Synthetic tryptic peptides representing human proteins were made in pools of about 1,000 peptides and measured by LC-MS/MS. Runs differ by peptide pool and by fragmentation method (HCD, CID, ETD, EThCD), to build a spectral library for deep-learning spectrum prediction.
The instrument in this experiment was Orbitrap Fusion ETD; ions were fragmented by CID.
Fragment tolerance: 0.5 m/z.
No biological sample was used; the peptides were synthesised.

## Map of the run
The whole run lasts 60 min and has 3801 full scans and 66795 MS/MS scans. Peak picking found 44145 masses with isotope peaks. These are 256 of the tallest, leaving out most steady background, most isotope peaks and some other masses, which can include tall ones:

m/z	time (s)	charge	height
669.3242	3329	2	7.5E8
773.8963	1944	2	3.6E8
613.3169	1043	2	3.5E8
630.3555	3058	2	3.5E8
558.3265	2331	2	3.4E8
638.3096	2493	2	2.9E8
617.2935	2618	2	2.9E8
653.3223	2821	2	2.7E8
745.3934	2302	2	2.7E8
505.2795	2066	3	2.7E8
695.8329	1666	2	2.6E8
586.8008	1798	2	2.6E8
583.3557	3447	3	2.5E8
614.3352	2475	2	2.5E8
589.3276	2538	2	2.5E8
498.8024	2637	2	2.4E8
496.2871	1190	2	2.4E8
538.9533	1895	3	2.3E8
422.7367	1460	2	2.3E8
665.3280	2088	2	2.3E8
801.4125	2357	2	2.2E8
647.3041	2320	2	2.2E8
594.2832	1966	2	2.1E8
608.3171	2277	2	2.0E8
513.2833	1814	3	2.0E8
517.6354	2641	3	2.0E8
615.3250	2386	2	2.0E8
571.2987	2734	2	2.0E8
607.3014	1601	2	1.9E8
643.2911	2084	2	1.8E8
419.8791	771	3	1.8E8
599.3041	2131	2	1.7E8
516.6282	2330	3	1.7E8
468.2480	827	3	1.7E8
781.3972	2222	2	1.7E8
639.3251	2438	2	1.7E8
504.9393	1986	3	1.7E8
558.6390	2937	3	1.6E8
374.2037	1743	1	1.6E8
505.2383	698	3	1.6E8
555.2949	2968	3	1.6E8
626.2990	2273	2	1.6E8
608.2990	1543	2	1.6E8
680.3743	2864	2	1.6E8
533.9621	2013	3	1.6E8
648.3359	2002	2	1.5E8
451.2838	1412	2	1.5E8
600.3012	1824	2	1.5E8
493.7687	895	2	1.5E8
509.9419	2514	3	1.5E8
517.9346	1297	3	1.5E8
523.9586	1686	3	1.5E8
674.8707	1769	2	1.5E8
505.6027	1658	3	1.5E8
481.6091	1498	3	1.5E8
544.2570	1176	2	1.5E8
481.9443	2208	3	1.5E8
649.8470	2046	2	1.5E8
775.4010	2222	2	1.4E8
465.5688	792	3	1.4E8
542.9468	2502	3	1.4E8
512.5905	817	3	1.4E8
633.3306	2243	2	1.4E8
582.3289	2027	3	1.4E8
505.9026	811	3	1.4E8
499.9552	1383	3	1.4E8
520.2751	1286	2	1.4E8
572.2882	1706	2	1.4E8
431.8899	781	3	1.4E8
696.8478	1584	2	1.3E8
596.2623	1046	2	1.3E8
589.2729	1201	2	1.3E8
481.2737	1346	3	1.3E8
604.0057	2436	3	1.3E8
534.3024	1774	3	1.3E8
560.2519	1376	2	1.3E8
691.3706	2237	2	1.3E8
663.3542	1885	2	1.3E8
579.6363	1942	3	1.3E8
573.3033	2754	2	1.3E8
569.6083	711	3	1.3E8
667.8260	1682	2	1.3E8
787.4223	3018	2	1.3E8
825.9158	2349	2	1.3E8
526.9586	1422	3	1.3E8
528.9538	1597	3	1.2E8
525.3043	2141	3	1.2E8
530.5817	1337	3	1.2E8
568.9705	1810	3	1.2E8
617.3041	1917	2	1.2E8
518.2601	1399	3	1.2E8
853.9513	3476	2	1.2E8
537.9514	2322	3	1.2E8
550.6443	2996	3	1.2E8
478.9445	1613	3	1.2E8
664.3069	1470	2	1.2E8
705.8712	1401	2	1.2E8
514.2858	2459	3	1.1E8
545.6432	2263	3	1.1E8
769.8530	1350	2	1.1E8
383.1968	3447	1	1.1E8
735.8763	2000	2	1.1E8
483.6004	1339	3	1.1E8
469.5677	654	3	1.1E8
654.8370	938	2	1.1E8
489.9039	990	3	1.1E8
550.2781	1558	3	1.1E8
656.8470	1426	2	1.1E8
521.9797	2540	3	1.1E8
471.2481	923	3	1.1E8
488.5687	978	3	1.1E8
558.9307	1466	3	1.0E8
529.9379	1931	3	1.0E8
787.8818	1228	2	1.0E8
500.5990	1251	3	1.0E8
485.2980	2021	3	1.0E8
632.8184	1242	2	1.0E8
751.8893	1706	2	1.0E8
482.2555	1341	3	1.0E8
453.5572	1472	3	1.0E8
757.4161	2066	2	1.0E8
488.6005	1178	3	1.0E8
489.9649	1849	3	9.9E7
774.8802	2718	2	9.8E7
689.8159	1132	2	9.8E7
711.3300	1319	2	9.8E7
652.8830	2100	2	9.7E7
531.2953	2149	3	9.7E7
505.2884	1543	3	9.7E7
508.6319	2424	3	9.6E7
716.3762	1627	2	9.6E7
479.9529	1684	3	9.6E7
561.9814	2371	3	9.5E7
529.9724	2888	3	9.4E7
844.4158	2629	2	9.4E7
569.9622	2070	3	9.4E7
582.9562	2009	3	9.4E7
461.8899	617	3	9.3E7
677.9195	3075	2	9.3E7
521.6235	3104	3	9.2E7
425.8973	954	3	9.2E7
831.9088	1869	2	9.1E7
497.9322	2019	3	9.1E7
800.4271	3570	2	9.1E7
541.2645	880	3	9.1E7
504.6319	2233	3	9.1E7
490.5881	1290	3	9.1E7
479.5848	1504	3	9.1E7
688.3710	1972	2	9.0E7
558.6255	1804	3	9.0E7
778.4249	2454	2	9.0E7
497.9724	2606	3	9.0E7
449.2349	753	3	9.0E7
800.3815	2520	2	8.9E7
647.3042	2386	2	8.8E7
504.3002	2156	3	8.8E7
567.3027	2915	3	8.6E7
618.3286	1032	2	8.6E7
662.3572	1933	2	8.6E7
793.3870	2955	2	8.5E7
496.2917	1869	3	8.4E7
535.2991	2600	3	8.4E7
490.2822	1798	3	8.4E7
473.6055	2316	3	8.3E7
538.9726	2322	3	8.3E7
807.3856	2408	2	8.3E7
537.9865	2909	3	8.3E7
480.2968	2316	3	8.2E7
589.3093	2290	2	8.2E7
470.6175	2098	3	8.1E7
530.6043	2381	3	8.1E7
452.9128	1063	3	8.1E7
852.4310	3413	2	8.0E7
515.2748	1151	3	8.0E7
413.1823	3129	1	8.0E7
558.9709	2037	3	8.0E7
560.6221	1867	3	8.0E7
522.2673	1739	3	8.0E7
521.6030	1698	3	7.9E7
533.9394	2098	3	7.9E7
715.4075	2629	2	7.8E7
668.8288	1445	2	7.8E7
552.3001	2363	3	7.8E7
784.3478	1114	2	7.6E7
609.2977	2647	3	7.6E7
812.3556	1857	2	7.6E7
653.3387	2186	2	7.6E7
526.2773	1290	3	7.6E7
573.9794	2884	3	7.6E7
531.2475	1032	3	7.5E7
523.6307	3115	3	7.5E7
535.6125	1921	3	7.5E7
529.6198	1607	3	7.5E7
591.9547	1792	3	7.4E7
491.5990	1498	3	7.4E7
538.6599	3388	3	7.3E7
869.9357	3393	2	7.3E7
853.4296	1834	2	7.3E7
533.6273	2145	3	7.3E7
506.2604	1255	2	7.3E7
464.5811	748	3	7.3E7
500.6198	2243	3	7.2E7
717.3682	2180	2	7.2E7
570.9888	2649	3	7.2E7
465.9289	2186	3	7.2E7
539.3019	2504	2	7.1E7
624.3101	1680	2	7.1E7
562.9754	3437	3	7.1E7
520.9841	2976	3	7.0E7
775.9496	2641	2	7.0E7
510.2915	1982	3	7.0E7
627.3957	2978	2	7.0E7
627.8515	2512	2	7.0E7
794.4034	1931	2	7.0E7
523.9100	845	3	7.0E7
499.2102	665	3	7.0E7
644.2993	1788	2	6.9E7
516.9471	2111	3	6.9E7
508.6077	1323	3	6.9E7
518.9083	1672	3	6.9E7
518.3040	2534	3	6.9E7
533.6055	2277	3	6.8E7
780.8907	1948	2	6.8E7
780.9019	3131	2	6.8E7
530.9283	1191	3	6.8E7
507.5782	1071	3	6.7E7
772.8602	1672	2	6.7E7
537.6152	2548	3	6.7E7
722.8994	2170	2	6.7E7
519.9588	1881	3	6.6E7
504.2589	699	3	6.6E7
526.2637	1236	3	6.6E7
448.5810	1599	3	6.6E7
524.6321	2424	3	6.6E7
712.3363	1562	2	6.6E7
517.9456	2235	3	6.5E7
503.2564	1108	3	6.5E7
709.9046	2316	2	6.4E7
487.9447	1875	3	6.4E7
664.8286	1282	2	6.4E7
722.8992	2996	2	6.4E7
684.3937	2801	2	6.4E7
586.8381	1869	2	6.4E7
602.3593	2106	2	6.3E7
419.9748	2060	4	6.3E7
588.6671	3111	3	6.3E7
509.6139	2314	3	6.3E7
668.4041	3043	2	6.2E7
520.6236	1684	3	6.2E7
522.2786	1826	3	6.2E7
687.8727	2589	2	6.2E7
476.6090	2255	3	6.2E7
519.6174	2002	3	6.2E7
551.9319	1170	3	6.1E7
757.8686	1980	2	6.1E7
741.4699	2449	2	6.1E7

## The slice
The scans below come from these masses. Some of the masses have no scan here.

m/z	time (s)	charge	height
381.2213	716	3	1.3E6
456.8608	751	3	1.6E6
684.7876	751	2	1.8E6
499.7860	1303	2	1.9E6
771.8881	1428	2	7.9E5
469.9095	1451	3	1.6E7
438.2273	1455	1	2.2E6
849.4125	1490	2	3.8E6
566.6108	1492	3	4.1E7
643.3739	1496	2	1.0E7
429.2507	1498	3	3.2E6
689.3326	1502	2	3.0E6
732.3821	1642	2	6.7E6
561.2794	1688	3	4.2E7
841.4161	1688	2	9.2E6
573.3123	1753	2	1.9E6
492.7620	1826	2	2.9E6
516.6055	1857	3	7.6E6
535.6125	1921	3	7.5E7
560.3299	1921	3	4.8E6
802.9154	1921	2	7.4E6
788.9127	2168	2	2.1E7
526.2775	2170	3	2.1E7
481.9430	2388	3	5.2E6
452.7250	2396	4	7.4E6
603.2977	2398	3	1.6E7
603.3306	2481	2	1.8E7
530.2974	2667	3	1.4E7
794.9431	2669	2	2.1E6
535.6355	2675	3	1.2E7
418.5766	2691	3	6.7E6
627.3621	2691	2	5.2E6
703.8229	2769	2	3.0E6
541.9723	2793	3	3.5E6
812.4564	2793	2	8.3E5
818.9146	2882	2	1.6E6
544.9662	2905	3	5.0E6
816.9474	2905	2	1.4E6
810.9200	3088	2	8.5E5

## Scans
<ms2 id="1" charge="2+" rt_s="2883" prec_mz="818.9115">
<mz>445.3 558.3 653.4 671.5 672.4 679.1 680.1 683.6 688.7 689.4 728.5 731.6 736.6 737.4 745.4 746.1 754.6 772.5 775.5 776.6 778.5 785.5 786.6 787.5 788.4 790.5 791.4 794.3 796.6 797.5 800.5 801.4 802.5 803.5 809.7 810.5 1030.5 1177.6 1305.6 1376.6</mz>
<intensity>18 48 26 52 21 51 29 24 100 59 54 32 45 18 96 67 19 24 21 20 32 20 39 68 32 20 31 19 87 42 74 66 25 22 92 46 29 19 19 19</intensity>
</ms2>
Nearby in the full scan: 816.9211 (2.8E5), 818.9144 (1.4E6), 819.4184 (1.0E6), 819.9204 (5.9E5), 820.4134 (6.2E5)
Fragment annotation: 736.6 [y6]; 1030.5 [b9]; 1177.6 [b10 +F]; 1305.6 [b11 +Q]; 653.4 [b11++]; 1376.6 [b12 +A]; 745.4 [b13++ +L]; 785.5 [b7-NH3]; 809.7 [precursor-H2O++]; 737.4 [y6 iso1]
Peptide matches:
1. NEIGM(ox)LKVEFQALE (prob. 0.90)

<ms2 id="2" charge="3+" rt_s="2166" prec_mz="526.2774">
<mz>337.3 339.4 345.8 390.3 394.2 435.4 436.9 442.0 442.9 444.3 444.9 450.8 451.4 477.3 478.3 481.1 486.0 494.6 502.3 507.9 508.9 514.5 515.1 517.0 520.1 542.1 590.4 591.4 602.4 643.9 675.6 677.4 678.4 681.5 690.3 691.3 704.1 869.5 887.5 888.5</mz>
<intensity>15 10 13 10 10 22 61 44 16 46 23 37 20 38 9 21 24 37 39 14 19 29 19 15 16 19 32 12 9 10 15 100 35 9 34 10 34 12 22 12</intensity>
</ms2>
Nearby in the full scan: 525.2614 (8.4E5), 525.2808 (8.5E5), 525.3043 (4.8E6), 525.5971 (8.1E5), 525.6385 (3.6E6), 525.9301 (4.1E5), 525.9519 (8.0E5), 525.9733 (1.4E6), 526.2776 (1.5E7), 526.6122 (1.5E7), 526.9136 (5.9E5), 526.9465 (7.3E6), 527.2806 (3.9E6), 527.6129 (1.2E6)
Fragment annotation: 390.3 [y3 +WGK]; 477.3 [y4 +S]; 590.4 [y5 +L]; 677.4 [y6 +S]; 339.4 [y6++]; 887.5 [y8 +PL]; 444.3 [y8++]; 681.5 [y12++]; 690.3 [b6]; 345.8 [b6++]; 394.2 [b7++ +P]; 450.8 [b8++ +L]; 494.6 [b9++ +S]; 869.5 [y8-H2O]; 435.4 [y8-H2O++]; 478.3 [y4 iso1]; 591.4 [y5 iso1]; 678.4 [y6 iso1]; 691.3 [b6 iso1]; 888.5 [y8 iso1]
Peptide matches:
1. SKINSC(cam)PLSLSWGK (prob. 0.99)

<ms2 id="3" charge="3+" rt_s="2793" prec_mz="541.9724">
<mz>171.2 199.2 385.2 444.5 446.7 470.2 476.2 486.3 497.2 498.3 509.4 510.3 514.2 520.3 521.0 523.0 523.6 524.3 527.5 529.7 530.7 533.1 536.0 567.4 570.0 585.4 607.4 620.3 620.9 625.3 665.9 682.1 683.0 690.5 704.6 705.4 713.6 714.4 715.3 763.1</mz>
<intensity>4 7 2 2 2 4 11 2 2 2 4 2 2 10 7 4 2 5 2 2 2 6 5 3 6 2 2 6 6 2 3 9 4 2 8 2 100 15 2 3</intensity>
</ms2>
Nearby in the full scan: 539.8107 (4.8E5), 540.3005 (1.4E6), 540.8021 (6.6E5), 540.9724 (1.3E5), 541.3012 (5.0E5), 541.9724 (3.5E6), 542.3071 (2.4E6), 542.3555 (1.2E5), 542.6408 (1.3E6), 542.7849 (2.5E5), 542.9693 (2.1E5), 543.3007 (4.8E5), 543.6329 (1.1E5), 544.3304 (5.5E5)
Fragment annotation: 607.4 [y5]; 520.3 [y8++ +FRE]; 570.0 [y9++ +V]; 620.3 [y10++ +T]; 713.6 [y11++ +W]; 476.2 [y11+++]; 763.1 [y12++ +V]; 199.2 [b2 +VV]; 585.4 [b5 +WTV]; 704.6 [y11-H2O++]; 567.4 [b5-H2O]; 171.2 [a2]
Peptide matches:
1. VVWTVFREPIQLH (prob. 0.99)

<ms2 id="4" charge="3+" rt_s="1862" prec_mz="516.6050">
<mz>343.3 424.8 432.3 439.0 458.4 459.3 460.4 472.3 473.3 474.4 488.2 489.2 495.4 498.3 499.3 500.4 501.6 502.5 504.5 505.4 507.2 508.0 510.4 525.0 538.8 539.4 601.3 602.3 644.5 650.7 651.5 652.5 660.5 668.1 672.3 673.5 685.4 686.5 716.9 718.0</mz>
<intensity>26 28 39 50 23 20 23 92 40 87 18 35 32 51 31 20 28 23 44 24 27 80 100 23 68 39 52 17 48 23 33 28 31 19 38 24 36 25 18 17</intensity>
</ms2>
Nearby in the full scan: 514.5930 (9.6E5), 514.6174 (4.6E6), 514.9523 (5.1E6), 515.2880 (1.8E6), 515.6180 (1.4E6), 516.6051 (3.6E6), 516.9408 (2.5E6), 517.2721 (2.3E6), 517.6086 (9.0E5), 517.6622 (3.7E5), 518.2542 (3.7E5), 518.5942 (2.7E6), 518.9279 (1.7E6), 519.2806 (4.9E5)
Fragment annotation: 472.3 [y4]; 601.3 [y5 +E]; 672.3 [y6 +A]; 660.5 [b6]; 439.0 [b8++ +CL]; 474.4 [b9++ +A]; 538.8 [b10++ +E]; 473.3 [y4 iso1]; 602.3 [y5 iso1]
Peptide matches:
1. AGLRYVCLAEPAER (prob. 0.70)

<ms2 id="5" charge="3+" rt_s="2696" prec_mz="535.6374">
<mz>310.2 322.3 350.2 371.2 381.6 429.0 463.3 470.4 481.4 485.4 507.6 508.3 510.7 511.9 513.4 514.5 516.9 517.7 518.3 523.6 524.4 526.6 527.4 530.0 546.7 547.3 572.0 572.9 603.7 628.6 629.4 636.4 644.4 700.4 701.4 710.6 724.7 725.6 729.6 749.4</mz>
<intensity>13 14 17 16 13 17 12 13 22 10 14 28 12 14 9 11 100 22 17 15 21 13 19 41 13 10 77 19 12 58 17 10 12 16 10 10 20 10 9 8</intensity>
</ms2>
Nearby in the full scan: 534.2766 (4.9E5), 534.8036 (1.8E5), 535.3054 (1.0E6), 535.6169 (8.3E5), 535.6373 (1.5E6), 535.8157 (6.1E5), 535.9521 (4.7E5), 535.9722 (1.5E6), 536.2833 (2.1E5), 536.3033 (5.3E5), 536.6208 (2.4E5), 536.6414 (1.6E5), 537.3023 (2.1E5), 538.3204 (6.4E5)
Fragment annotation: 644.4 [y6]; 481.4 [b10++]; 516.9 [b11++ +A]; 547.3 [b6-H2O]; 530.0 [precursor-H2O+++]
Peptide matches:
1. GPLPLSPDSPATLLAR (prob. 0.90)

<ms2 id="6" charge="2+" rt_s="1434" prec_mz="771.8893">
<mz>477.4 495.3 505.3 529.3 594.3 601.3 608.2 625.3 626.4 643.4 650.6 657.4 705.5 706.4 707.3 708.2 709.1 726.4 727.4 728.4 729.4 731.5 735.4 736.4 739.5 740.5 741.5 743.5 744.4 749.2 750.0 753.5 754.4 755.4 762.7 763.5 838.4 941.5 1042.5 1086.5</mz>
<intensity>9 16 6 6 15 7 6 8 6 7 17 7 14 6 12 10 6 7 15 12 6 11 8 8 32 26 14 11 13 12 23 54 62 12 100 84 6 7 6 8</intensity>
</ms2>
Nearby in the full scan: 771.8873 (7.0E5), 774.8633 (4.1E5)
Fragment annotation: 505.3 [y4]; 705.5 [y6 +SI]; 941.5 [y8 +HV]; 1042.5 [y9 +T]; 707.3 [y12++ +LEE]; 739.5 [b6]; 838.4 [b7 +V]; 601.3 [y5-NH3]; 762.7 [precursor-H2O++]; 706.4 [y6 iso1]
Peptide matches:
1. ELEETHVSITQEK (prob. 0.99)

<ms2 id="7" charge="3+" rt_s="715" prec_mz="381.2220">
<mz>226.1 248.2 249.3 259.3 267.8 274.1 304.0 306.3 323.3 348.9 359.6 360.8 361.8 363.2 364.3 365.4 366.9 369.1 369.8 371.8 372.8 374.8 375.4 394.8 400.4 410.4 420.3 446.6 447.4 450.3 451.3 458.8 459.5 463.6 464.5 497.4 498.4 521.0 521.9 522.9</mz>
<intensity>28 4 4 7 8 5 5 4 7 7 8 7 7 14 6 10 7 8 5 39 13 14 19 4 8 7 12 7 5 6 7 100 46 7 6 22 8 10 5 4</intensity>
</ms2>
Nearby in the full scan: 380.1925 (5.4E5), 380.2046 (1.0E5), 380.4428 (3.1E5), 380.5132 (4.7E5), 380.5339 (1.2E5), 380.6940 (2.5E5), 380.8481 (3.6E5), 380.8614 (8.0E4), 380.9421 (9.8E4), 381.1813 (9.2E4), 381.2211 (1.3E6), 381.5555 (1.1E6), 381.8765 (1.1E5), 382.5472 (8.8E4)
Fragment annotation: 400.4 [y3 +PRK]; 497.4 [y4 +P]; 458.8 [y8++]; 226.1 [b2 +QP]; 420.3 [b4 +PP]; 371.8 [b7++ +PQP]; 375.4 [precursor-H2O+++]
Peptide matches:
1. QPPPPQPPRK (prob. 0.98)

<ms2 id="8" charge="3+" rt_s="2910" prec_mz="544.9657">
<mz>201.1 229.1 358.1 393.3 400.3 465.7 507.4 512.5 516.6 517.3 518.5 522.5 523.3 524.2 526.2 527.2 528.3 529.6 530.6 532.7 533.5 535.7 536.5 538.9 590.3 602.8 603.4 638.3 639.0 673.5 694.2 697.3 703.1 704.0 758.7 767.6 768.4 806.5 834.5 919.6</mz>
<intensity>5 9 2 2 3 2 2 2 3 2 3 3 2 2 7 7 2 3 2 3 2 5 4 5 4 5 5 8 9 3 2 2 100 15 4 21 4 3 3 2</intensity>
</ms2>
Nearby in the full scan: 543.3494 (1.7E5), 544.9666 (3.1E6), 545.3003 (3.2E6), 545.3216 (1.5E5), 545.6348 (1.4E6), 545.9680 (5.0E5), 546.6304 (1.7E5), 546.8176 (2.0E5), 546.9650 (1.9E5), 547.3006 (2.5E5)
Fragment annotation: 590.3 [y5]; 834.5 [y7 +ML]; 602.8 [y10++ +ITR]; 638.3 [y11++ +A]; 703.1 [y12++ +E]; 767.6 [y13++ +E]; 229.1 [b2 +VE]; 358.1 [b3 +E]; 400.3 [b7++]; 465.7 [b8++ +M]; 522.5 [b9++ +L]; 201.1 [a2]
Peptide matches:
1. VEEAITRMLVC(cam)ALK (prob. 0.99)

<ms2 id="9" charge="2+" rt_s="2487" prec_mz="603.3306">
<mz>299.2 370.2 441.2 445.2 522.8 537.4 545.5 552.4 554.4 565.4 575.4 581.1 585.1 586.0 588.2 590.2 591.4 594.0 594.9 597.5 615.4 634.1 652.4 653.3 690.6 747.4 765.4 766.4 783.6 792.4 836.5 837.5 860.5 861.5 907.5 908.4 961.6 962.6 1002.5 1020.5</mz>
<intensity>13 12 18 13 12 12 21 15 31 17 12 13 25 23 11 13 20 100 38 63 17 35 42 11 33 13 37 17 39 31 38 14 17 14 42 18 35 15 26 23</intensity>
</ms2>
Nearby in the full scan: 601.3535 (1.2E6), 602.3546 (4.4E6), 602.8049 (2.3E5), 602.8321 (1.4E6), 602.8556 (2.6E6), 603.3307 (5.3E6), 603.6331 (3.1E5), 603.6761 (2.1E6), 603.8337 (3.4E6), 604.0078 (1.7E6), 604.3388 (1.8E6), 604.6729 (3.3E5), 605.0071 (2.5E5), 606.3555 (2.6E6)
Fragment annotation: 565.4 [y5]; 652.4 [y6 +S]; 765.4 [y7 +I]; 836.5 [y8 +A]; 907.5 [y9 +A]; 1020.5 [y10 +L]; 299.2 [b3 +GQL]; 370.2 [b4 +A]; 441.2 [b5 +A]; 554.4 [b6 +I]; 1002.5 [b10]; 747.4 [y7-H2O]; 537.4 [b6-NH3]; 594.0 [precursor-H2O++]; 653.3 [y6 iso1]; 766.4 [y7 iso1]; 837.5 [y8 iso1]; 908.4 [y9 iso1]
Peptide matches:
1. GQLAAISDFVGK (prob. 0.99)

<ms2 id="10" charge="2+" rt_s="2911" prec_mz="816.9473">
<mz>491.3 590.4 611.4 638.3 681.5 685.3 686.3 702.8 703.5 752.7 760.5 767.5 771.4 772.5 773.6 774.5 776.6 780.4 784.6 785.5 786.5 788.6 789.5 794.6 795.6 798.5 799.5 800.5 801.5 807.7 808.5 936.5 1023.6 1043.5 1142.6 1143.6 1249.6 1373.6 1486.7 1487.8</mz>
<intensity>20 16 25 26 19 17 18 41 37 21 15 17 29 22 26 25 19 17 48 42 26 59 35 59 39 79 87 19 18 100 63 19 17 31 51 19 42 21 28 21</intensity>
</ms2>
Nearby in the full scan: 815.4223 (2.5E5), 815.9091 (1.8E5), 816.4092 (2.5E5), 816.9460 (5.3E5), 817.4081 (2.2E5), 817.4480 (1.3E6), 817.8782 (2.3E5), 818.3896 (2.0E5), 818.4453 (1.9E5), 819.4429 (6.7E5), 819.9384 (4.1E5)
The same neutral mass as scan 8, at another charge and at about the same time. Shared peaks include that scan's y5, y11++, y12++ and y13++.
Fragment annotation: 491.3 [y4]; 590.4 [y5 +V]; 703.5 [y6 +L]; 638.3 [y11++]; 702.8 [y12++ +E]; 767.5 [y13++ +E]; 799.5 [b7]; 1043.5 [b9 +ML]; 1142.6 [b10 +V]; 1373.6 [b12 +C(cam)A]; 1486.7 [b13 +L]; 685.3 [y6-H2O]; 686.3 [y6-NH3]; 771.4 [a7]; 807.7 [precursor-H2O++]; 800.5 [b7 iso1]; 1143.6 [b10 iso1]; 1487.8 [b13 iso1]
Peptide matches:
1. VEEAITRMLVC(cam)ALK (prob. 0.99)

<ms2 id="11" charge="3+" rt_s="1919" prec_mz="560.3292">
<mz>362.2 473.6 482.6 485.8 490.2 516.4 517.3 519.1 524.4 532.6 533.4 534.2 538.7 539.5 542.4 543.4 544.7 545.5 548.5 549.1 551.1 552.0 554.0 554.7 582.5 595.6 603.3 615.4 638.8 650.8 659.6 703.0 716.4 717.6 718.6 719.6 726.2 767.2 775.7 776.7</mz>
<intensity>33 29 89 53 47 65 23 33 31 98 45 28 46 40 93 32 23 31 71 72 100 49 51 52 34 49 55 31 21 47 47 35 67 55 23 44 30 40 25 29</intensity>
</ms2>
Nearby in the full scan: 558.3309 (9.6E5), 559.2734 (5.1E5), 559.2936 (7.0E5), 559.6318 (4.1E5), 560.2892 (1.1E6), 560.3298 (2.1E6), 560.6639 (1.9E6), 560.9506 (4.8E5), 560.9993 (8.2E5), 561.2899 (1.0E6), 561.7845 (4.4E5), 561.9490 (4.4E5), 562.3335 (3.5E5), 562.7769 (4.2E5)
Fragment annotation: 516.4 [y4]; 615.4 [y5 +V]; 482.6 [y8++ +PNH]; 538.7 [y9++ +L]; 595.6 [y10++ +L]; 659.6 [y11++ +Q]; 362.2 [b3 +(pyro)-QLH]; 490.2 [b4 +Q]; 603.3 [b5 +L]; 716.4 [b6 +L]; 582.5 [b10++]; 638.8 [b11++ +L]; 703.0 [b12++ +Q]; 767.2 [b13++ +K]; 517.3 [y4 iso1]
Peptide matches:
1. (pyro)-QLHQLLPNHVLQKK (prob. 0.99)

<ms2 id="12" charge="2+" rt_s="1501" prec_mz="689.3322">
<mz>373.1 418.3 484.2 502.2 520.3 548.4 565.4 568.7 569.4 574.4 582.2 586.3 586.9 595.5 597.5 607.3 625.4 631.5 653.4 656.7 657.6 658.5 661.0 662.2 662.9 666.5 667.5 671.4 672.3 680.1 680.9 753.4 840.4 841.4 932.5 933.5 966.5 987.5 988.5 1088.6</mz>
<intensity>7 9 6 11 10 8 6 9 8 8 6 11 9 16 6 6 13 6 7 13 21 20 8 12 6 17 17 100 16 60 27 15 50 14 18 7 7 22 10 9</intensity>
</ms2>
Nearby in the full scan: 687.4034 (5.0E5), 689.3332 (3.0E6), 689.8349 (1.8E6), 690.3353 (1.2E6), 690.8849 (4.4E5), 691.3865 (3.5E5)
Fragment annotation: 418.3 [y4]; 565.4 [y5 +M(ox)]; 753.4 [y7 +ST]; 840.4 [y8 +S]; 987.5 [y9 +F]; 1088.6 [y10 +T]; 595.5 [y11++ +T]; 625.4 [b6]; 548.4 [y5-NH3]; 373.1 [b4-H2O]; 520.3 [b5-H2O]; 607.3 [b6-H2O]; 680.1 [precursor-H2O++]; 841.4 [y8 iso1]; 988.5 [y9 iso1]
Peptide matches:
1. STTTFSSTM(ox)SLAK (prob. 0.99)

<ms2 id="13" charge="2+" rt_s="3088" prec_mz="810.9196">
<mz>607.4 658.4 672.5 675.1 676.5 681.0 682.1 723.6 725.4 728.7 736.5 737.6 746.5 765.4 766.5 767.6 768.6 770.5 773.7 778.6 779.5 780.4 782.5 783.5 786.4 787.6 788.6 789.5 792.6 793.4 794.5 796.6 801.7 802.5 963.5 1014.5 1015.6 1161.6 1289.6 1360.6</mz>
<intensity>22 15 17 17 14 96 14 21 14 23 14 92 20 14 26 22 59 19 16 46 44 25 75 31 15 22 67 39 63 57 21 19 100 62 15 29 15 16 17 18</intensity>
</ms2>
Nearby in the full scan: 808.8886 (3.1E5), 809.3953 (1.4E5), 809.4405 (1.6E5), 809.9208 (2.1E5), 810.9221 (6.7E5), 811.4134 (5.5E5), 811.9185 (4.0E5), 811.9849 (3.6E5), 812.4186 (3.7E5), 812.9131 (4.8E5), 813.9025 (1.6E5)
Against scan 1, this peptide measures about 15.98 Da lighter. Shared peaks include scan 1's y6. Moved by the same mass, divided by the ion's charge: that scan's b9 to 1014.5, b10 to 1161.6, b11 to 1289.6, b12 to 1360.6, b13++ to 737.6.
Fragment annotation: 607.4 [y5]; 736.5 [y6 +E]; 963.5 [y8 +KV]; 658.4 [b6]; 786.4 [b7 +K]; 1014.5 [b9 +VE]; 1161.6 [b10 +F]; 1289.6 [b11 +Q]; 1360.6 [b12 +A]; 681.0 [b12++]; 737.6 [b13++ +L]; 801.7 [precursor-H2O++]; 1015.6 [b9 iso1]
Peptide matches:
1. NEIGMLKVEFQALE (prob. 0.99)

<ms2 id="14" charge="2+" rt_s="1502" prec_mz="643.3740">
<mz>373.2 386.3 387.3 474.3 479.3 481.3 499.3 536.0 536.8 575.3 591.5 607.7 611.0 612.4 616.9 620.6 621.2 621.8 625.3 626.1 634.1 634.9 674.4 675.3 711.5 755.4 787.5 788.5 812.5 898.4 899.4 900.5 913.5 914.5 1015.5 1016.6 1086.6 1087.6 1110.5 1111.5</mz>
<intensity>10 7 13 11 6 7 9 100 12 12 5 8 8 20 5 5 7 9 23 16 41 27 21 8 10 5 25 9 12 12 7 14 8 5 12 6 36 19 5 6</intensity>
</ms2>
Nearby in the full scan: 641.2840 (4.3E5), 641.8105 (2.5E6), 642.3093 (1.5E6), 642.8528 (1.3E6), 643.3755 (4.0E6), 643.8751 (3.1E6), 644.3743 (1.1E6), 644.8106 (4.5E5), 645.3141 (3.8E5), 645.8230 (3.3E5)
Fragment annotation: 373.2 [y3 +PEK]; 474.3 [y4 +T]; 575.3 [y5 +T]; 674.4 [y6 +V]; 787.5 [y7 +I]; 900.5 [y8 +L]; 1015.5 [y9 +D]; 1086.6 [y10 +A]; 386.3 [b4]; 499.3 [b5 +L]; 612.4 [b6 +I]; 711.5 [b7 +V]; 812.5 [b8 +T]; 913.5 [b9 +T]; 481.3 [b5-H2O]; 1111.5 [a11]; 634.1 [precursor-H2O++]; 675.3 [y6 iso1]; 788.5 [y7 iso1]; 914.5 [b9 iso1]; 1016.6 [y9 iso1]; 1087.6 [y10 iso1]
Peptide matches:
1. AKADLIVTTPEK (prob. 0.99)

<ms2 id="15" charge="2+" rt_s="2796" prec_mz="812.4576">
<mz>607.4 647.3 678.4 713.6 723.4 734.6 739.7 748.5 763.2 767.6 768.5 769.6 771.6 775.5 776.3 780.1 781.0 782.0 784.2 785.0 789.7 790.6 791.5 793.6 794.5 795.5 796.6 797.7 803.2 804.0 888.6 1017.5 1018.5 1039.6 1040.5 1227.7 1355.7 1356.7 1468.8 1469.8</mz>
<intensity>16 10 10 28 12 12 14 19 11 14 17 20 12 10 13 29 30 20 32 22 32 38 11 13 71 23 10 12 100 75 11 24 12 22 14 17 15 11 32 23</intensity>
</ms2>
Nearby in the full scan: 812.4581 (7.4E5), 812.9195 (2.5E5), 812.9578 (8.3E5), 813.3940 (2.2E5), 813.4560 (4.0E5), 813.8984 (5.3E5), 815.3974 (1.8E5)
Fragment annotation: 607.4 [y5]; 1039.6 [y8 +FRE]; 713.6 [y11++ +WTV]; 888.6 [b7]; 1017.5 [b8 +E]; 1227.7 [b10 +PI]; 1355.7 [b11 +Q]; 678.4 [b11++]; 1468.8 [b12 +L]; 803.2 [precursor-H2O++]; 1018.5 [b8 iso1]; 1040.5 [y8 iso1]; 1356.7 [b11 iso1]; 1469.8 [b12 iso1]
Peptide matches:
1. VVWTVFREPIQLH (prob. 0.99)

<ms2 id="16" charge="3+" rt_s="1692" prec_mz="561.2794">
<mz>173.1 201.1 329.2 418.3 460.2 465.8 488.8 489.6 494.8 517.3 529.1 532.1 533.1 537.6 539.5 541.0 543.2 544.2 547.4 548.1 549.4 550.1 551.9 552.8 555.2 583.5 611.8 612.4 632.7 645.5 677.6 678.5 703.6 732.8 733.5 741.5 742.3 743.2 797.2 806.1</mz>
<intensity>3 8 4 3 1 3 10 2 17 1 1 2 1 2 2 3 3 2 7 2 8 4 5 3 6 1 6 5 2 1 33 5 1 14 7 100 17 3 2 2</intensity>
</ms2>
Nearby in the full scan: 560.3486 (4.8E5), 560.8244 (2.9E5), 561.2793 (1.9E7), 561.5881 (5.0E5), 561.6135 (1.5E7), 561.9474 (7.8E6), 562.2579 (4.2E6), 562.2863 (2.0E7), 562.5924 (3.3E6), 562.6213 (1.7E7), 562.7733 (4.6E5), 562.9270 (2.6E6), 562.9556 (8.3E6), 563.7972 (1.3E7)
Fragment annotation: 418.3 [y4]; 465.8 [y8++]; 547.4 [y9++ +Y]; 611.8 [y10++ +E]; 677.6 [y11++ +M]; 741.5 [y12++ +Q]; 494.8 [y12+++]; 201.1 [b2 +AE]; 329.2 [b3 +Q]; 488.8 [y12-H2O+++]; 173.1 [a2]; 732.8 [y12-H2O++ or y12-NH3++]
Peptide matches:
1. AEQMEYERQVASLK (prob. 0.99)

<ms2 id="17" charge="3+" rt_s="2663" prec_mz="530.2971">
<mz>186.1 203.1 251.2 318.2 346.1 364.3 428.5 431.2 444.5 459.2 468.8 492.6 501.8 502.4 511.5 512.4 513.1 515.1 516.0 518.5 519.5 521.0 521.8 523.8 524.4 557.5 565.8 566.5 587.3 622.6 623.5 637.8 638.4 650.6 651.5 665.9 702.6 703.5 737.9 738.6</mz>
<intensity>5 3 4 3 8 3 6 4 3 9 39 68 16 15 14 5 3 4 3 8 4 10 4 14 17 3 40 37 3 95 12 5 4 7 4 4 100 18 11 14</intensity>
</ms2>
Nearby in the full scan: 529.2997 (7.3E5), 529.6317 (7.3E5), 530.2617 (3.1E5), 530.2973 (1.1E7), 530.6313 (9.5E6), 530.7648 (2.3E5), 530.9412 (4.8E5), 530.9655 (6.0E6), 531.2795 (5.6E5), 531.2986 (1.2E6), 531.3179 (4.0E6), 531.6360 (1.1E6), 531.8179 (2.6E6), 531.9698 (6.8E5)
Fragment annotation: 251.2 [y4++]; 364.3 [y6++ +LL]; 428.5 [y7++ +Q]; 501.8 [y8++ +F]; 565.8 [y9++ +Q]; 622.6 [y10++ +L]; 702.6 [y11++ +C(cam)]; 468.8 [y11+++]; 737.9 [y12++ +A]; 492.6 [y12+++]; 511.5 [y13+++ +G]; 186.1 [b3 +GGA]; 346.1 [b4 +C(cam)]; 459.2 [b5 +L]; 587.3 [b6 +Q]; 524.4 [precursor-H2O+++]
Peptide matches:
1. GGAC(cam)LQFQLLGRLR (prob. 0.99)

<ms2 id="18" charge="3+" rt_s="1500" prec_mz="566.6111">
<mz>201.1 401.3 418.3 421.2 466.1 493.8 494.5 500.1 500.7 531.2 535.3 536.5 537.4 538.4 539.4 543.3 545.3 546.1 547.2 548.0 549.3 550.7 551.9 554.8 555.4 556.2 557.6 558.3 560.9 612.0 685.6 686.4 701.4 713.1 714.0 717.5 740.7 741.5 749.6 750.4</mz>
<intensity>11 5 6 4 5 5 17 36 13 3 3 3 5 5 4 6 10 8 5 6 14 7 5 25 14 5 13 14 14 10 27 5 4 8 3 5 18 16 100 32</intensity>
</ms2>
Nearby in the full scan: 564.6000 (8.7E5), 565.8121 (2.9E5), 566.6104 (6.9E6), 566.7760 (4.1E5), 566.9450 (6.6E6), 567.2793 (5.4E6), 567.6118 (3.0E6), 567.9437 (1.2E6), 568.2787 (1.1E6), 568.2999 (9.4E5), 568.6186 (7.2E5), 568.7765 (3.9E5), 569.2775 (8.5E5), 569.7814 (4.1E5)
Against scan 16, the neutral mass is about 16.00 Da heavier. Shared peaks include that scan's b2, y4, y8++ and y10++. Moved by the same mass, divided by the ion's charge: scan 16's y11++ to 685.6, y12++ to 749.6, y12+++ to 500.1.
Fragment annotation: 418.3 [y4]; 466.1 [y8++]; 612.0 [y10++ +EY]; 685.6 [y11++ +M(ox)]; 749.6 [y12++ +Q]; 500.1 [y12+++]; 201.1 [b2 +AE]; 560.9 [precursor-H2O+++]
Peptide matches:
1. AEQM(ox)EYERQVASLK (prob. 0.99)

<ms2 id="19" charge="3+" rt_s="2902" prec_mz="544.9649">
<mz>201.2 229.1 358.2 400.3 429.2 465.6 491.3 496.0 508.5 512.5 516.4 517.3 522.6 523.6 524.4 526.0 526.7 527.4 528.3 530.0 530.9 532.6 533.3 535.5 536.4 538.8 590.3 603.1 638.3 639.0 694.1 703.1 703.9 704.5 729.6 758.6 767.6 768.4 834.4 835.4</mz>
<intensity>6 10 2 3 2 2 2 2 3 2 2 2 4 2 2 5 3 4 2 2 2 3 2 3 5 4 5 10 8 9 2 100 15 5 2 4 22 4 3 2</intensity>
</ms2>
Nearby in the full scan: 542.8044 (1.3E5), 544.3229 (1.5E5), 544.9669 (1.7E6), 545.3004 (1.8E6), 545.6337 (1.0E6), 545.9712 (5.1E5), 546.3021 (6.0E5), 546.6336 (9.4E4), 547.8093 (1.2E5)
Same precursor as scan 8 and at about the same time. Recurring here: scan 8's b3, b7++, y5, y7, y10++, y11++, y12++ and y13++.
Fragment annotation: 491.3 [y4]; 590.3 [y5 +V]; 834.4 [y7 +ML]; 496.0 [y8++ +R]; 603.1 [y10++ +IT]; 638.3 [y11++ +A]; 703.1 [y12++ +E]; 767.6 [y13++ +E]; 229.1 [b2 +VE]; 358.2 [b3 +E]; 429.2 [b4 +A]; 400.3 [b7++ +ITR]; 201.2 [a2]; 835.4 [y7 iso1]
Peptide matches:
1. VEEAITRMLVC(cam)ALK (prob. 0.99)

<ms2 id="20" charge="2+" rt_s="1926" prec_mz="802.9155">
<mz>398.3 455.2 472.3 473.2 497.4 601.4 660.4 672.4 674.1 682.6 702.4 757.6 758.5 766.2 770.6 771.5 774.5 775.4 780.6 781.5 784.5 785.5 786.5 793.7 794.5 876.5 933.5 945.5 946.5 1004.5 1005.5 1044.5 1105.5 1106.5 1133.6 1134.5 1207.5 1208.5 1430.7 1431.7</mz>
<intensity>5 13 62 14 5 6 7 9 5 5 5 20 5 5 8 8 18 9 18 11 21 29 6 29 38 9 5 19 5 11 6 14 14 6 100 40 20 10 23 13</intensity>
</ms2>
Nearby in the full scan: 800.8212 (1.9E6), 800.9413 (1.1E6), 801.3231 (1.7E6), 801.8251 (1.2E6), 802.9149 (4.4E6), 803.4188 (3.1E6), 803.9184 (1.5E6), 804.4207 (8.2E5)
Fragment annotation: 472.3 [y4]; 601.4 [y5 +E]; 672.4 [y6 +A]; 785.5 [y7 +L]; 945.5 [y8 +C(cam)]; 1044.5 [y9 +V]; 1207.5 [y10 +Y]; 682.6 [y11++ +R]; 398.3 [b4]; 660.4 [b6 +YV]; 933.5 [b8 +C(cam)L]; 1004.5 [b9 +A]; 1133.6 [b10 +E]; 1430.7 [b13 +PAE]; 455.2 [y4-NH3]; 1105.5 [a10]; 793.7 [precursor-H2O++]; 786.5 [y7 iso1]; 946.5 [y8 iso1]; 1005.5 [b9 iso1]; 1134.5 [b10 iso1]; 1208.5 [y10 iso1]; 1431.7 [b13 iso1]
Peptide matches:
1. AGLRYVC(cam)LAEPAER (prob. 0.99)

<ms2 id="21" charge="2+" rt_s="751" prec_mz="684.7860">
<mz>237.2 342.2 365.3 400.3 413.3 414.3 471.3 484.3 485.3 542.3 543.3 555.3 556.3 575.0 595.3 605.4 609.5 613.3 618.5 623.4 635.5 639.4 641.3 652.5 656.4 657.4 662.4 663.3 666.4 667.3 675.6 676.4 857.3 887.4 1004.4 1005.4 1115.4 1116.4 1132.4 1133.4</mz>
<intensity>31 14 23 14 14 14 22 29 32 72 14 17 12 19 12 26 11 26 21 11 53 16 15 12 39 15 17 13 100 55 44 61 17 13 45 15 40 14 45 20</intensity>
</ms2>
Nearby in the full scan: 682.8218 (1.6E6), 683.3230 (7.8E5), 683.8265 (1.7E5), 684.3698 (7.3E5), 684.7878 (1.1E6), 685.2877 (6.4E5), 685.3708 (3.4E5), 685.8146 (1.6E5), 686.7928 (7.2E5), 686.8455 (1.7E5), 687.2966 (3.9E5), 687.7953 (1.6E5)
Fragment annotation: 857.3 [y7]; 1004.4 [y8 +F]; 1132.4 [y9 +Q]; 635.5 [y10++ +H]; 237.2 [b2 +VH]; 365.3 [b3 +Q]; 887.4 [b7]; 575.0 [b9++ +TC(cam)]; 618.5 [b10++ +S]; 1115.4 [y9-NH3]; 484.3 [a4]; 675.6 [precursor-H2O++]; 1005.4 [y8 iso1]; 1116.4 [y9-NH3 iso1]; 1133.4 [y9 iso1]
Peptide matches:
1. VHQFC(cam)SKTC(cam)SD (prob. 0.99)

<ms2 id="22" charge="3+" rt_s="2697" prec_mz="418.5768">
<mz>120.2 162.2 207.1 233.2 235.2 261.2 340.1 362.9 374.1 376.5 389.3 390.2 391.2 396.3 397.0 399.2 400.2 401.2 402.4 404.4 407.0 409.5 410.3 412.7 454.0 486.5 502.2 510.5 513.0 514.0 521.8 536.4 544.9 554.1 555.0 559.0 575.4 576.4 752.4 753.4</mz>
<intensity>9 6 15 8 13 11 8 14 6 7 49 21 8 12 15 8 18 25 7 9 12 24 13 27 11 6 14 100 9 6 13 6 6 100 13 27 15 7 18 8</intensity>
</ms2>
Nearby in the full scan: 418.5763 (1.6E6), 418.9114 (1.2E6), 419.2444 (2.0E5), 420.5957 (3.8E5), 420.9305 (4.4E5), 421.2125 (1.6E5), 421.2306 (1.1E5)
Fragment annotation: 389.3 [y3 +LEK]; 502.2 [y4 +I]; 454.0 [y7++ +KEF]; 510.5 [y8++ +I]; 554.1 [y9++ +S]; 235.2 [b2 +FS]; 752.4 [b6]; 544.9 [y9-H2O++]; 207.1 [a2]; 412.7 [precursor-H2O+++]; 120.2 [imm. F]; 753.4 [b6 iso1]
Peptide matches:
1. FSIKEFILEK (prob. 0.98)

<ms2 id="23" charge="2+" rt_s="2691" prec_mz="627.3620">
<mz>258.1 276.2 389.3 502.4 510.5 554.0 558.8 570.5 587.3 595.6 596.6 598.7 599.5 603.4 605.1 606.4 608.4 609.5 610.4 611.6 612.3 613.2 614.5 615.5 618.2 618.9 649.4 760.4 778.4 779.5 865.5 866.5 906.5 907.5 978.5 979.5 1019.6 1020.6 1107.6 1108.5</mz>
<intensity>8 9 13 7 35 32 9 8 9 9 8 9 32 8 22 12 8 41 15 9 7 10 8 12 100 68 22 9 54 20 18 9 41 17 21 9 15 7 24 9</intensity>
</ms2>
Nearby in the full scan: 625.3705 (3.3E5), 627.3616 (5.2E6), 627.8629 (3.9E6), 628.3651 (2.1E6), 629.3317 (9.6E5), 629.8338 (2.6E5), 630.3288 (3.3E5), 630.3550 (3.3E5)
Same neutral mass as scan 22, at another charge and at about the same time. The peaks in common include scan 22's y3, y4, y8++ and y9++.
Fragment annotation: 276.2 [y2 +EK]; 389.3 [y3 +L]; 502.4 [y4 +I]; 649.4 [y5 +F]; 778.4 [y6 +E]; 906.5 [y7 +K]; 1019.6 [y8 +I]; 510.5 [y8++]; 554.0 [y9++ +S]; 865.5 [b7]; 978.5 [b8 +L]; 1107.6 [b9 +E]; 258.1 [y2-H2O]; 760.4 [y6-H2O]; 587.3 [b5-H2O]; 618.2 [precursor-H2O++]; 779.5 [y6 iso1]; 866.5 [b7 iso1]; 907.5 [y7 iso1]; 979.5 [b8 iso1]; 1020.6 [y8 iso1]; 1108.5 [b9 iso1]
Peptide matches:
1. FSIKEFILEK (prob. 0.99)

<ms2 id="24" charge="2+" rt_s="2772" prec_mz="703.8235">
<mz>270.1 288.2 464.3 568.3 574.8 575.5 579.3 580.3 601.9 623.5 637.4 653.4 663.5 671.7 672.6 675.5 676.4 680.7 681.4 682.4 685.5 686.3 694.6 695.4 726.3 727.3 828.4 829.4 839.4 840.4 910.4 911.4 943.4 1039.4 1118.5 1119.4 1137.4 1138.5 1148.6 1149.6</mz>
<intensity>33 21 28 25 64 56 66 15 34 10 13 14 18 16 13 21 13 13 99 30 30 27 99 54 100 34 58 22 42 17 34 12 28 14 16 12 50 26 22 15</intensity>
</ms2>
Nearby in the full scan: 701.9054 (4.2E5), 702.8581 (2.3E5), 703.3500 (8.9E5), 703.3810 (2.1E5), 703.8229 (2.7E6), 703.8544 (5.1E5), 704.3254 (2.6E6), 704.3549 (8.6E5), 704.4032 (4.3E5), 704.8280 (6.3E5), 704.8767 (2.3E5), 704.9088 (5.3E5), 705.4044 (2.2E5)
Fragment annotation: 270.1 [y3 +PPG]; 464.3 [y5 +GH]; 579.3 [y6 +D]; 726.3 [y7 +F]; 839.4 [y8 +L]; 910.4 [y9 +A]; 1039.4 [y10 +E]; 601.9 [y11++ +Y]; 675.5 [y12++ +F]; 568.3 [b5]; 681.4 [b6 +L]; 828.4 [b7 +F]; 943.4 [b8 +D]; 1137.4 [b10 +GH]; 653.4 [a6]; 694.6 [precursor-H2O++]; 580.3 [y6 iso1]; 682.4 [b6 iso1]; 727.3 [y7 iso1]; 829.4 [b7 iso1]; 840.4 [y8 iso1]; 911.4 [y9 iso1]; 1138.5 [b10 iso1]
Peptide matches:
1. GFYEALFDGHPPG (prob. 0.99)

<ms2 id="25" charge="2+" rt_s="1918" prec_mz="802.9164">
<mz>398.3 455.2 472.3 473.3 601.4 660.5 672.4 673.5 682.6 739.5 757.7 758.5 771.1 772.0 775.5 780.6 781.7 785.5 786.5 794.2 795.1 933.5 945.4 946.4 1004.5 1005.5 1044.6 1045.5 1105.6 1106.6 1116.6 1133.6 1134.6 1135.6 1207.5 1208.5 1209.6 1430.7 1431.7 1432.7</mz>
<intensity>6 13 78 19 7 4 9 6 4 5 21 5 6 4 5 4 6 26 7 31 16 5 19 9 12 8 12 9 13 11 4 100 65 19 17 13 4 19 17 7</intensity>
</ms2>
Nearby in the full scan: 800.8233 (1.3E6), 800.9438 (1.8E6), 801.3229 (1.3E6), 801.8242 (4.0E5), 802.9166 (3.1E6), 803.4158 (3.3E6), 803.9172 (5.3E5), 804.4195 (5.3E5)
Same precursor as scan 20 and at about the same time. The peaks in common include scan 20's y4, y5, y6, y7, y8, y9, y10 and y11++.
Fragment annotation: 472.3 [y4]; 601.4 [y5 +E]; 672.4 [y6 +A]; 785.5 [y7 +L]; 945.4 [y8 +C(cam)]; 1044.6 [y9 +V]; 1207.5 [y10 +Y]; 682.6 [y11++ +R]; 398.3 [b4]; 660.5 [b6 +YV]; 933.5 [b8 +C(cam)L]; 1004.5 [b9 +A]; 1133.6 [b10 +E]; 1430.7 [b13 +PAE]; 455.2 [y4-NH3]; 1116.6 [b10-NH3]; 1105.6 [a10]; 794.2 [precursor-H2O++]; 473.3 [y4 iso1]; 786.5 [y7 iso1]; 946.4 [y8 iso1]; 1005.5 [b9 iso1]; 1045.5 [y9 iso1]; 1134.6 [b10 iso1]; 1208.5 [y10 iso1]; 1431.7 [b13 iso1]
Peptide matches:
1. AGLRYVC(cam)LAEPAER (prob. 0.99)

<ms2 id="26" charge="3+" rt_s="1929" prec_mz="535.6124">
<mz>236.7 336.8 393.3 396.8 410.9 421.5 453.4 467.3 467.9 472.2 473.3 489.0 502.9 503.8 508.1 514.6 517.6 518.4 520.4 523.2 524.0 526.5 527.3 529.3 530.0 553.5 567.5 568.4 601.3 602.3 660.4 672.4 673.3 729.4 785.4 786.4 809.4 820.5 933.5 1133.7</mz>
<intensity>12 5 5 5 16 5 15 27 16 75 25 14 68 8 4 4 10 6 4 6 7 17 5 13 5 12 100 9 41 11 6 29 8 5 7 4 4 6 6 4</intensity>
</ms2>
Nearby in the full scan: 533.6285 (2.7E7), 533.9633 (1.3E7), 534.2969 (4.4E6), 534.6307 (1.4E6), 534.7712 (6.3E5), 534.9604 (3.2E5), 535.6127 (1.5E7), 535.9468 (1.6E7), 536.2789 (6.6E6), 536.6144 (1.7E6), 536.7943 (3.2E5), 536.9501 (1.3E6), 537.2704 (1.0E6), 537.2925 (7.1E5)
The same neutral mass as scan 20, at another charge and at about the same time. Recurring here: that scan's b6, b8, b10, y4, y5, y6 and y7.
Fragment annotation: 472.2 [y4]; 236.7 [y4++]; 601.3 [y5 +E]; 672.4 [y6 +A]; 336.8 [y6++]; 785.4 [y7 +L]; 393.3 [y7++]; 660.4 [b6]; 820.5 [b7 +C(cam)]; 410.9 [b7++]; 933.5 [b8 +L]; 467.3 [b8++]; 502.9 [b9++ +A]; 1133.7 [b10 +E]; 567.5 [b10++]; 602.3 [y5 iso1]; 786.4 [y7 iso1]
Peptide matches:
1. AGLRYVC(cam)LAEPAER (prob. 0.90)

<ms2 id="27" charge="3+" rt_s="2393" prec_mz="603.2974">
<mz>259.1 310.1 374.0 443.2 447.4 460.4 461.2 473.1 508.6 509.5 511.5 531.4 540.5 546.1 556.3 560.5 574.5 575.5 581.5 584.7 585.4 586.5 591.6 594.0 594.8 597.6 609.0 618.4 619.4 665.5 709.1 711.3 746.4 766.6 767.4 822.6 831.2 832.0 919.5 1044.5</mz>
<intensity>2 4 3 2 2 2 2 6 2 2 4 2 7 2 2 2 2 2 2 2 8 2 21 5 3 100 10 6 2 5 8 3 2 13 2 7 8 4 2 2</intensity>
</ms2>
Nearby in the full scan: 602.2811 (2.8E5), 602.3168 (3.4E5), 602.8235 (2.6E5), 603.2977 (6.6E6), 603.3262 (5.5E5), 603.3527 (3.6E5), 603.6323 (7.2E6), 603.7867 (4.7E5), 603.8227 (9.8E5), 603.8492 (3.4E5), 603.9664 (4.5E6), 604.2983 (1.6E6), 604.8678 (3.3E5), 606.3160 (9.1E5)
Fragment annotation: 618.4 [y5]; 746.4 [y6 +Q]; 447.4 [y7++ +F]; 540.5 [y8++ +W]; 609.0 [y9++ +H]; 665.5 [y10++ +L]; 709.1 [y11++ +S]; 766.6 [y12++ +D]; 461.2 [b4-H2O]; 711.3 [b6-H2O]; 597.6 [precursor-H2O+++]; 619.4 [y5 iso1]
Peptide matches:
1. EFDSLHWFQSVREK (prob. 0.99)

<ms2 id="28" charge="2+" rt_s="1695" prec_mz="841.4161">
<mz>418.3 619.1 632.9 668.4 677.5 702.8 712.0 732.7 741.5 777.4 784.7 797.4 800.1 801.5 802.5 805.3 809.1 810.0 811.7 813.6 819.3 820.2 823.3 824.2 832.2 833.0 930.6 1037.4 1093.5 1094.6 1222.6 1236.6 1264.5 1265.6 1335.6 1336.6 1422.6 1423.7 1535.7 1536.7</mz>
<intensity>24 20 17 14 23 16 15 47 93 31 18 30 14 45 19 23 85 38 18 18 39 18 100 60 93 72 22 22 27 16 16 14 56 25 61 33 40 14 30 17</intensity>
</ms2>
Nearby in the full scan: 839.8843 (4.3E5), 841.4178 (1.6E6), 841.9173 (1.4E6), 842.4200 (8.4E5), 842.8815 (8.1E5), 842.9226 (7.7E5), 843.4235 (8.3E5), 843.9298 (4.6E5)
Same neutral mass as scan 16, in a different charge state and at about the same time. Recurring here: that scan's y4, y11++ and y12++.
Fragment annotation: 418.3 [y4]; 801.5 [y7 +RQV]; 930.6 [y8 +E]; 1093.5 [y9 +Y]; 1222.6 [y10 +E]; 677.5 [y11++ +M]; 741.5 [y12++ +Q]; 1037.4 [b8]; 1264.5 [b10 +QV]; 632.9 [b10++]; 1335.6 [b11 +A]; 1422.6 [b12 +S]; 712.0 [b12++]; 1535.7 [b13 +L]; 668.4 [b11++ or y11-H2O++]; 832.2 [precursor-H2O++]; 802.5 [y7 iso1]; 1094.6 [y9 iso1]; 1265.6 [b10 iso1]; 1336.6 [b11 iso1]; 1423.7 [b12 iso1]; 1536.7 [b13 iso1]
Peptide matches:
1. AEQMEYERQVASLK (prob. 0.99)

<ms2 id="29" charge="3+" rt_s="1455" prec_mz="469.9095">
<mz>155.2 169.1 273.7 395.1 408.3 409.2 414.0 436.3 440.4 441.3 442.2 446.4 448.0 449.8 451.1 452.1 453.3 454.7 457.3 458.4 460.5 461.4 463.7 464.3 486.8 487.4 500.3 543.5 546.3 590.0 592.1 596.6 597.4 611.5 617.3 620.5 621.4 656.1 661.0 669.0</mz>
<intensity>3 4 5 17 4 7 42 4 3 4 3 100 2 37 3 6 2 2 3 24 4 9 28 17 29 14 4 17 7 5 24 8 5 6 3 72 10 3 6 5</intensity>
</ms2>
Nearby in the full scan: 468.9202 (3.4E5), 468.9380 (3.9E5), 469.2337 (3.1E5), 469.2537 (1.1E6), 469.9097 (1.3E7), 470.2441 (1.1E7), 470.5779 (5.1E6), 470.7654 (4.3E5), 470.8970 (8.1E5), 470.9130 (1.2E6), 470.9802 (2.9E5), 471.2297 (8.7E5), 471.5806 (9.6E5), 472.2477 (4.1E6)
Fragment annotation: 409.2 [y3 +FSR]; 546.3 [y4 +H]; 458.4 [y8++]; 486.8 [y9++ +G]; 543.5 [y10++ +I]; 592.1 [y11++ +P]; 395.1 [y11+++]; 620.5 [y12++ +G]; 414.0 [y12+++]; 669.0 [y13++ +P]; 446.4 [y13+++]; 169.1 [b2 +AP]; 436.3 [b5 +GPI]; 500.3 [b11++]; 464.3 [precursor-H2O+++]
Peptide matches:
1. APGPIGPNSAHFSR (prob. 0.99)

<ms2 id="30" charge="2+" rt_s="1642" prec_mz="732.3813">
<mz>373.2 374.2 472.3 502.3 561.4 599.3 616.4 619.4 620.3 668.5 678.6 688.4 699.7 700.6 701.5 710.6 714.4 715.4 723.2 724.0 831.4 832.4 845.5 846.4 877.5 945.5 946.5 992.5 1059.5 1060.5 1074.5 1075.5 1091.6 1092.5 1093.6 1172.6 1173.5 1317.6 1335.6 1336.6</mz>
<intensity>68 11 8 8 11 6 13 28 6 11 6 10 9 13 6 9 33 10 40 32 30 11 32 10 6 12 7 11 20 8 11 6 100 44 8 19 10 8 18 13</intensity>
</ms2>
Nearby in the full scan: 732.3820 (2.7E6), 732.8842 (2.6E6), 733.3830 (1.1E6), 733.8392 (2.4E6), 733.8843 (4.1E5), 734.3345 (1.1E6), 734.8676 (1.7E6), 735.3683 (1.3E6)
Fragment annotation: 373.2 [y3 +PEK]; 472.3 [y4 +V]; 619.4 [y5 +F]; 831.4 [y7 +PD]; 945.5 [y8 +N]; 1059.5 [y9 +N]; 1172.6 [y10 +I]; 1335.6 [y11 +Y]; 668.5 [y11++]; 845.5 [b7]; 992.5 [b8 +F]; 1091.6 [b9 +V]; 502.3 [b4-NH3]; 616.4 [b5-NH3]; 1074.5 [b9-NH3]; 723.2 [precursor-H2O++]; 374.2 [y3 iso1]; 620.3 [y5 iso1]; 832.4 [y7 iso1]; 846.4 [b7 iso1]; 946.5 [y8 iso1]; 1060.5 [y9 iso1]; 1075.5 [b9-NH3 iso1]; 1092.5 [b9 iso1]; 1173.5 [y10 iso1]; 1336.6 [y11 iso1]
Peptide matches:
1. KYINNPDFVPEK (prob. 0.99)

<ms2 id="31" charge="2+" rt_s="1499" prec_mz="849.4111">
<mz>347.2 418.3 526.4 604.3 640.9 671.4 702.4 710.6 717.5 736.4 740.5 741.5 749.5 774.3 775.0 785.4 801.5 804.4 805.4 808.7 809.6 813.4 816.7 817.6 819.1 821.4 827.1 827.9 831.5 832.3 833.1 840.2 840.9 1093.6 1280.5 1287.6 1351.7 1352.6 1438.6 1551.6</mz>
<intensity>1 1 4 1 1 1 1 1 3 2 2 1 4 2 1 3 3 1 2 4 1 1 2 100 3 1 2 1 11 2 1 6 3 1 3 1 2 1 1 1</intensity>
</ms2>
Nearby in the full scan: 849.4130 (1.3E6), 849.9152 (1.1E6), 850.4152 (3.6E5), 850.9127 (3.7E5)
Against scan 28, this peptide measures about 15.99 Da heavier. The peaks in common include that scan's y4 and y7. Moved by the same mass, divided by the ion's charge: that scan's b10 to 1280.5, b12 to 1438.6, y12++ to 749.5.
Fragment annotation: 347.2 [y3 +SLK]; 418.3 [y4 +A]; 801.5 [y7 +RQV]; 749.5 [y12++]; 1280.5 [b10]; 1438.6 [b12 +AS]
Peptide matches:
1. AEQM(ox)EYERQVASLK (prob. 0.90)

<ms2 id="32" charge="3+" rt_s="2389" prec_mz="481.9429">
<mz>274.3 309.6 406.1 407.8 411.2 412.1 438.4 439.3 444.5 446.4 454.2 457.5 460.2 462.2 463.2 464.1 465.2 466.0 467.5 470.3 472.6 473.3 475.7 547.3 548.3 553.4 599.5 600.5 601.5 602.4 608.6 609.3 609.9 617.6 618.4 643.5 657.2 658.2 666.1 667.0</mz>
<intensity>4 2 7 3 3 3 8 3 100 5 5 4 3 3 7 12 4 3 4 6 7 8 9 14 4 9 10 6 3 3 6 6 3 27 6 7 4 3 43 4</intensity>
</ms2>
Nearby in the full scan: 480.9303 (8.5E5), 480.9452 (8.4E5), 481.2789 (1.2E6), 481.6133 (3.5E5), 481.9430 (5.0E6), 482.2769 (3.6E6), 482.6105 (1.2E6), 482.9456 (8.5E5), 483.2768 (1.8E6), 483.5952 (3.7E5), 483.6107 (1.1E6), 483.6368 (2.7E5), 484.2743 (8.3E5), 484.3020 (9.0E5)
Fragment annotation: 547.3 [y4]; 617.6 [y10++]; 666.1 [y11++ +P]; 444.5 [y11+++]; 553.4 [y9++ or b5]; 548.3 [y4 iso1]
Peptide matches:
1. LPQTLSWAPRFK (prob. 0.75)

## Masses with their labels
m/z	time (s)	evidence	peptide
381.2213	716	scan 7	QPPPPQPPRK
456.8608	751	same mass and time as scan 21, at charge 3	VHQFC(cam)SKTC(cam)SD
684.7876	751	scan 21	VHQFC(cam)SKTC(cam)SD
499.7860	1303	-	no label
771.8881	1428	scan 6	ELEETHVSITQEK
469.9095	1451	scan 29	APGPIGPNSAHFSR
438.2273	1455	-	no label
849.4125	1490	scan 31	AEQM(ox)EYERQVASLK
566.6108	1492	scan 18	AEQM(ox)EYERQVASLK
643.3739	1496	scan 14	AKADLIVTTPEK
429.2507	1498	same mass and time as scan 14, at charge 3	AKADLIVTTPEK
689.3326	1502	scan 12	STTTFSSTM(ox)SLAK
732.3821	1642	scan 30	KYINNPDFVPEK
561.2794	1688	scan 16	AEQMEYERQVASLK
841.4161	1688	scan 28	AEQMEYERQVASLK
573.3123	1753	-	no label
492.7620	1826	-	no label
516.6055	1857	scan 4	AGLRYVCLAEPAER (uncertain)
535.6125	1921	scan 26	AGLRYVC(cam)LAEPAER
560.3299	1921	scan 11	(pyro)-QLHQLLPNHVLQKK
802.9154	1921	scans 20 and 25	AGLRYVC(cam)LAEPAER
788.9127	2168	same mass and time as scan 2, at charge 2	SKINSC(cam)PLSLSWGK
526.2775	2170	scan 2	SKINSC(cam)PLSLSWGK
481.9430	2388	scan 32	LPQTLSWAPRFK (uncertain)
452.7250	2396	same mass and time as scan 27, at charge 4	EFDSLHWFQSVREK
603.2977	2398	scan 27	EFDSLHWFQSVREK
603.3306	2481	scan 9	GQLAAISDFVGK
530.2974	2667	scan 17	GGAC(cam)LQFQLLGRLR
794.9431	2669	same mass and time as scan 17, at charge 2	GGAC(cam)LQFQLLGRLR
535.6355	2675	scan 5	GPLPLSPDSPATLLAR
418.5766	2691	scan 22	FSIKEFILEK
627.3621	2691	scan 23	FSIKEFILEK
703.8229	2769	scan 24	GFYEALFDGHPPG
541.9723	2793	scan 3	VVWTVFREPIQLH
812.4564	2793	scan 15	VVWTVFREPIQLH
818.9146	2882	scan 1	NEIGM(ox)LKVEFQALE
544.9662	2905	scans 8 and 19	VEEAITRMLVC(cam)ALK
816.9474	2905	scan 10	VEEAITRMLVC(cam)ALK
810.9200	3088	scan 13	NEIGMLKVEFQALE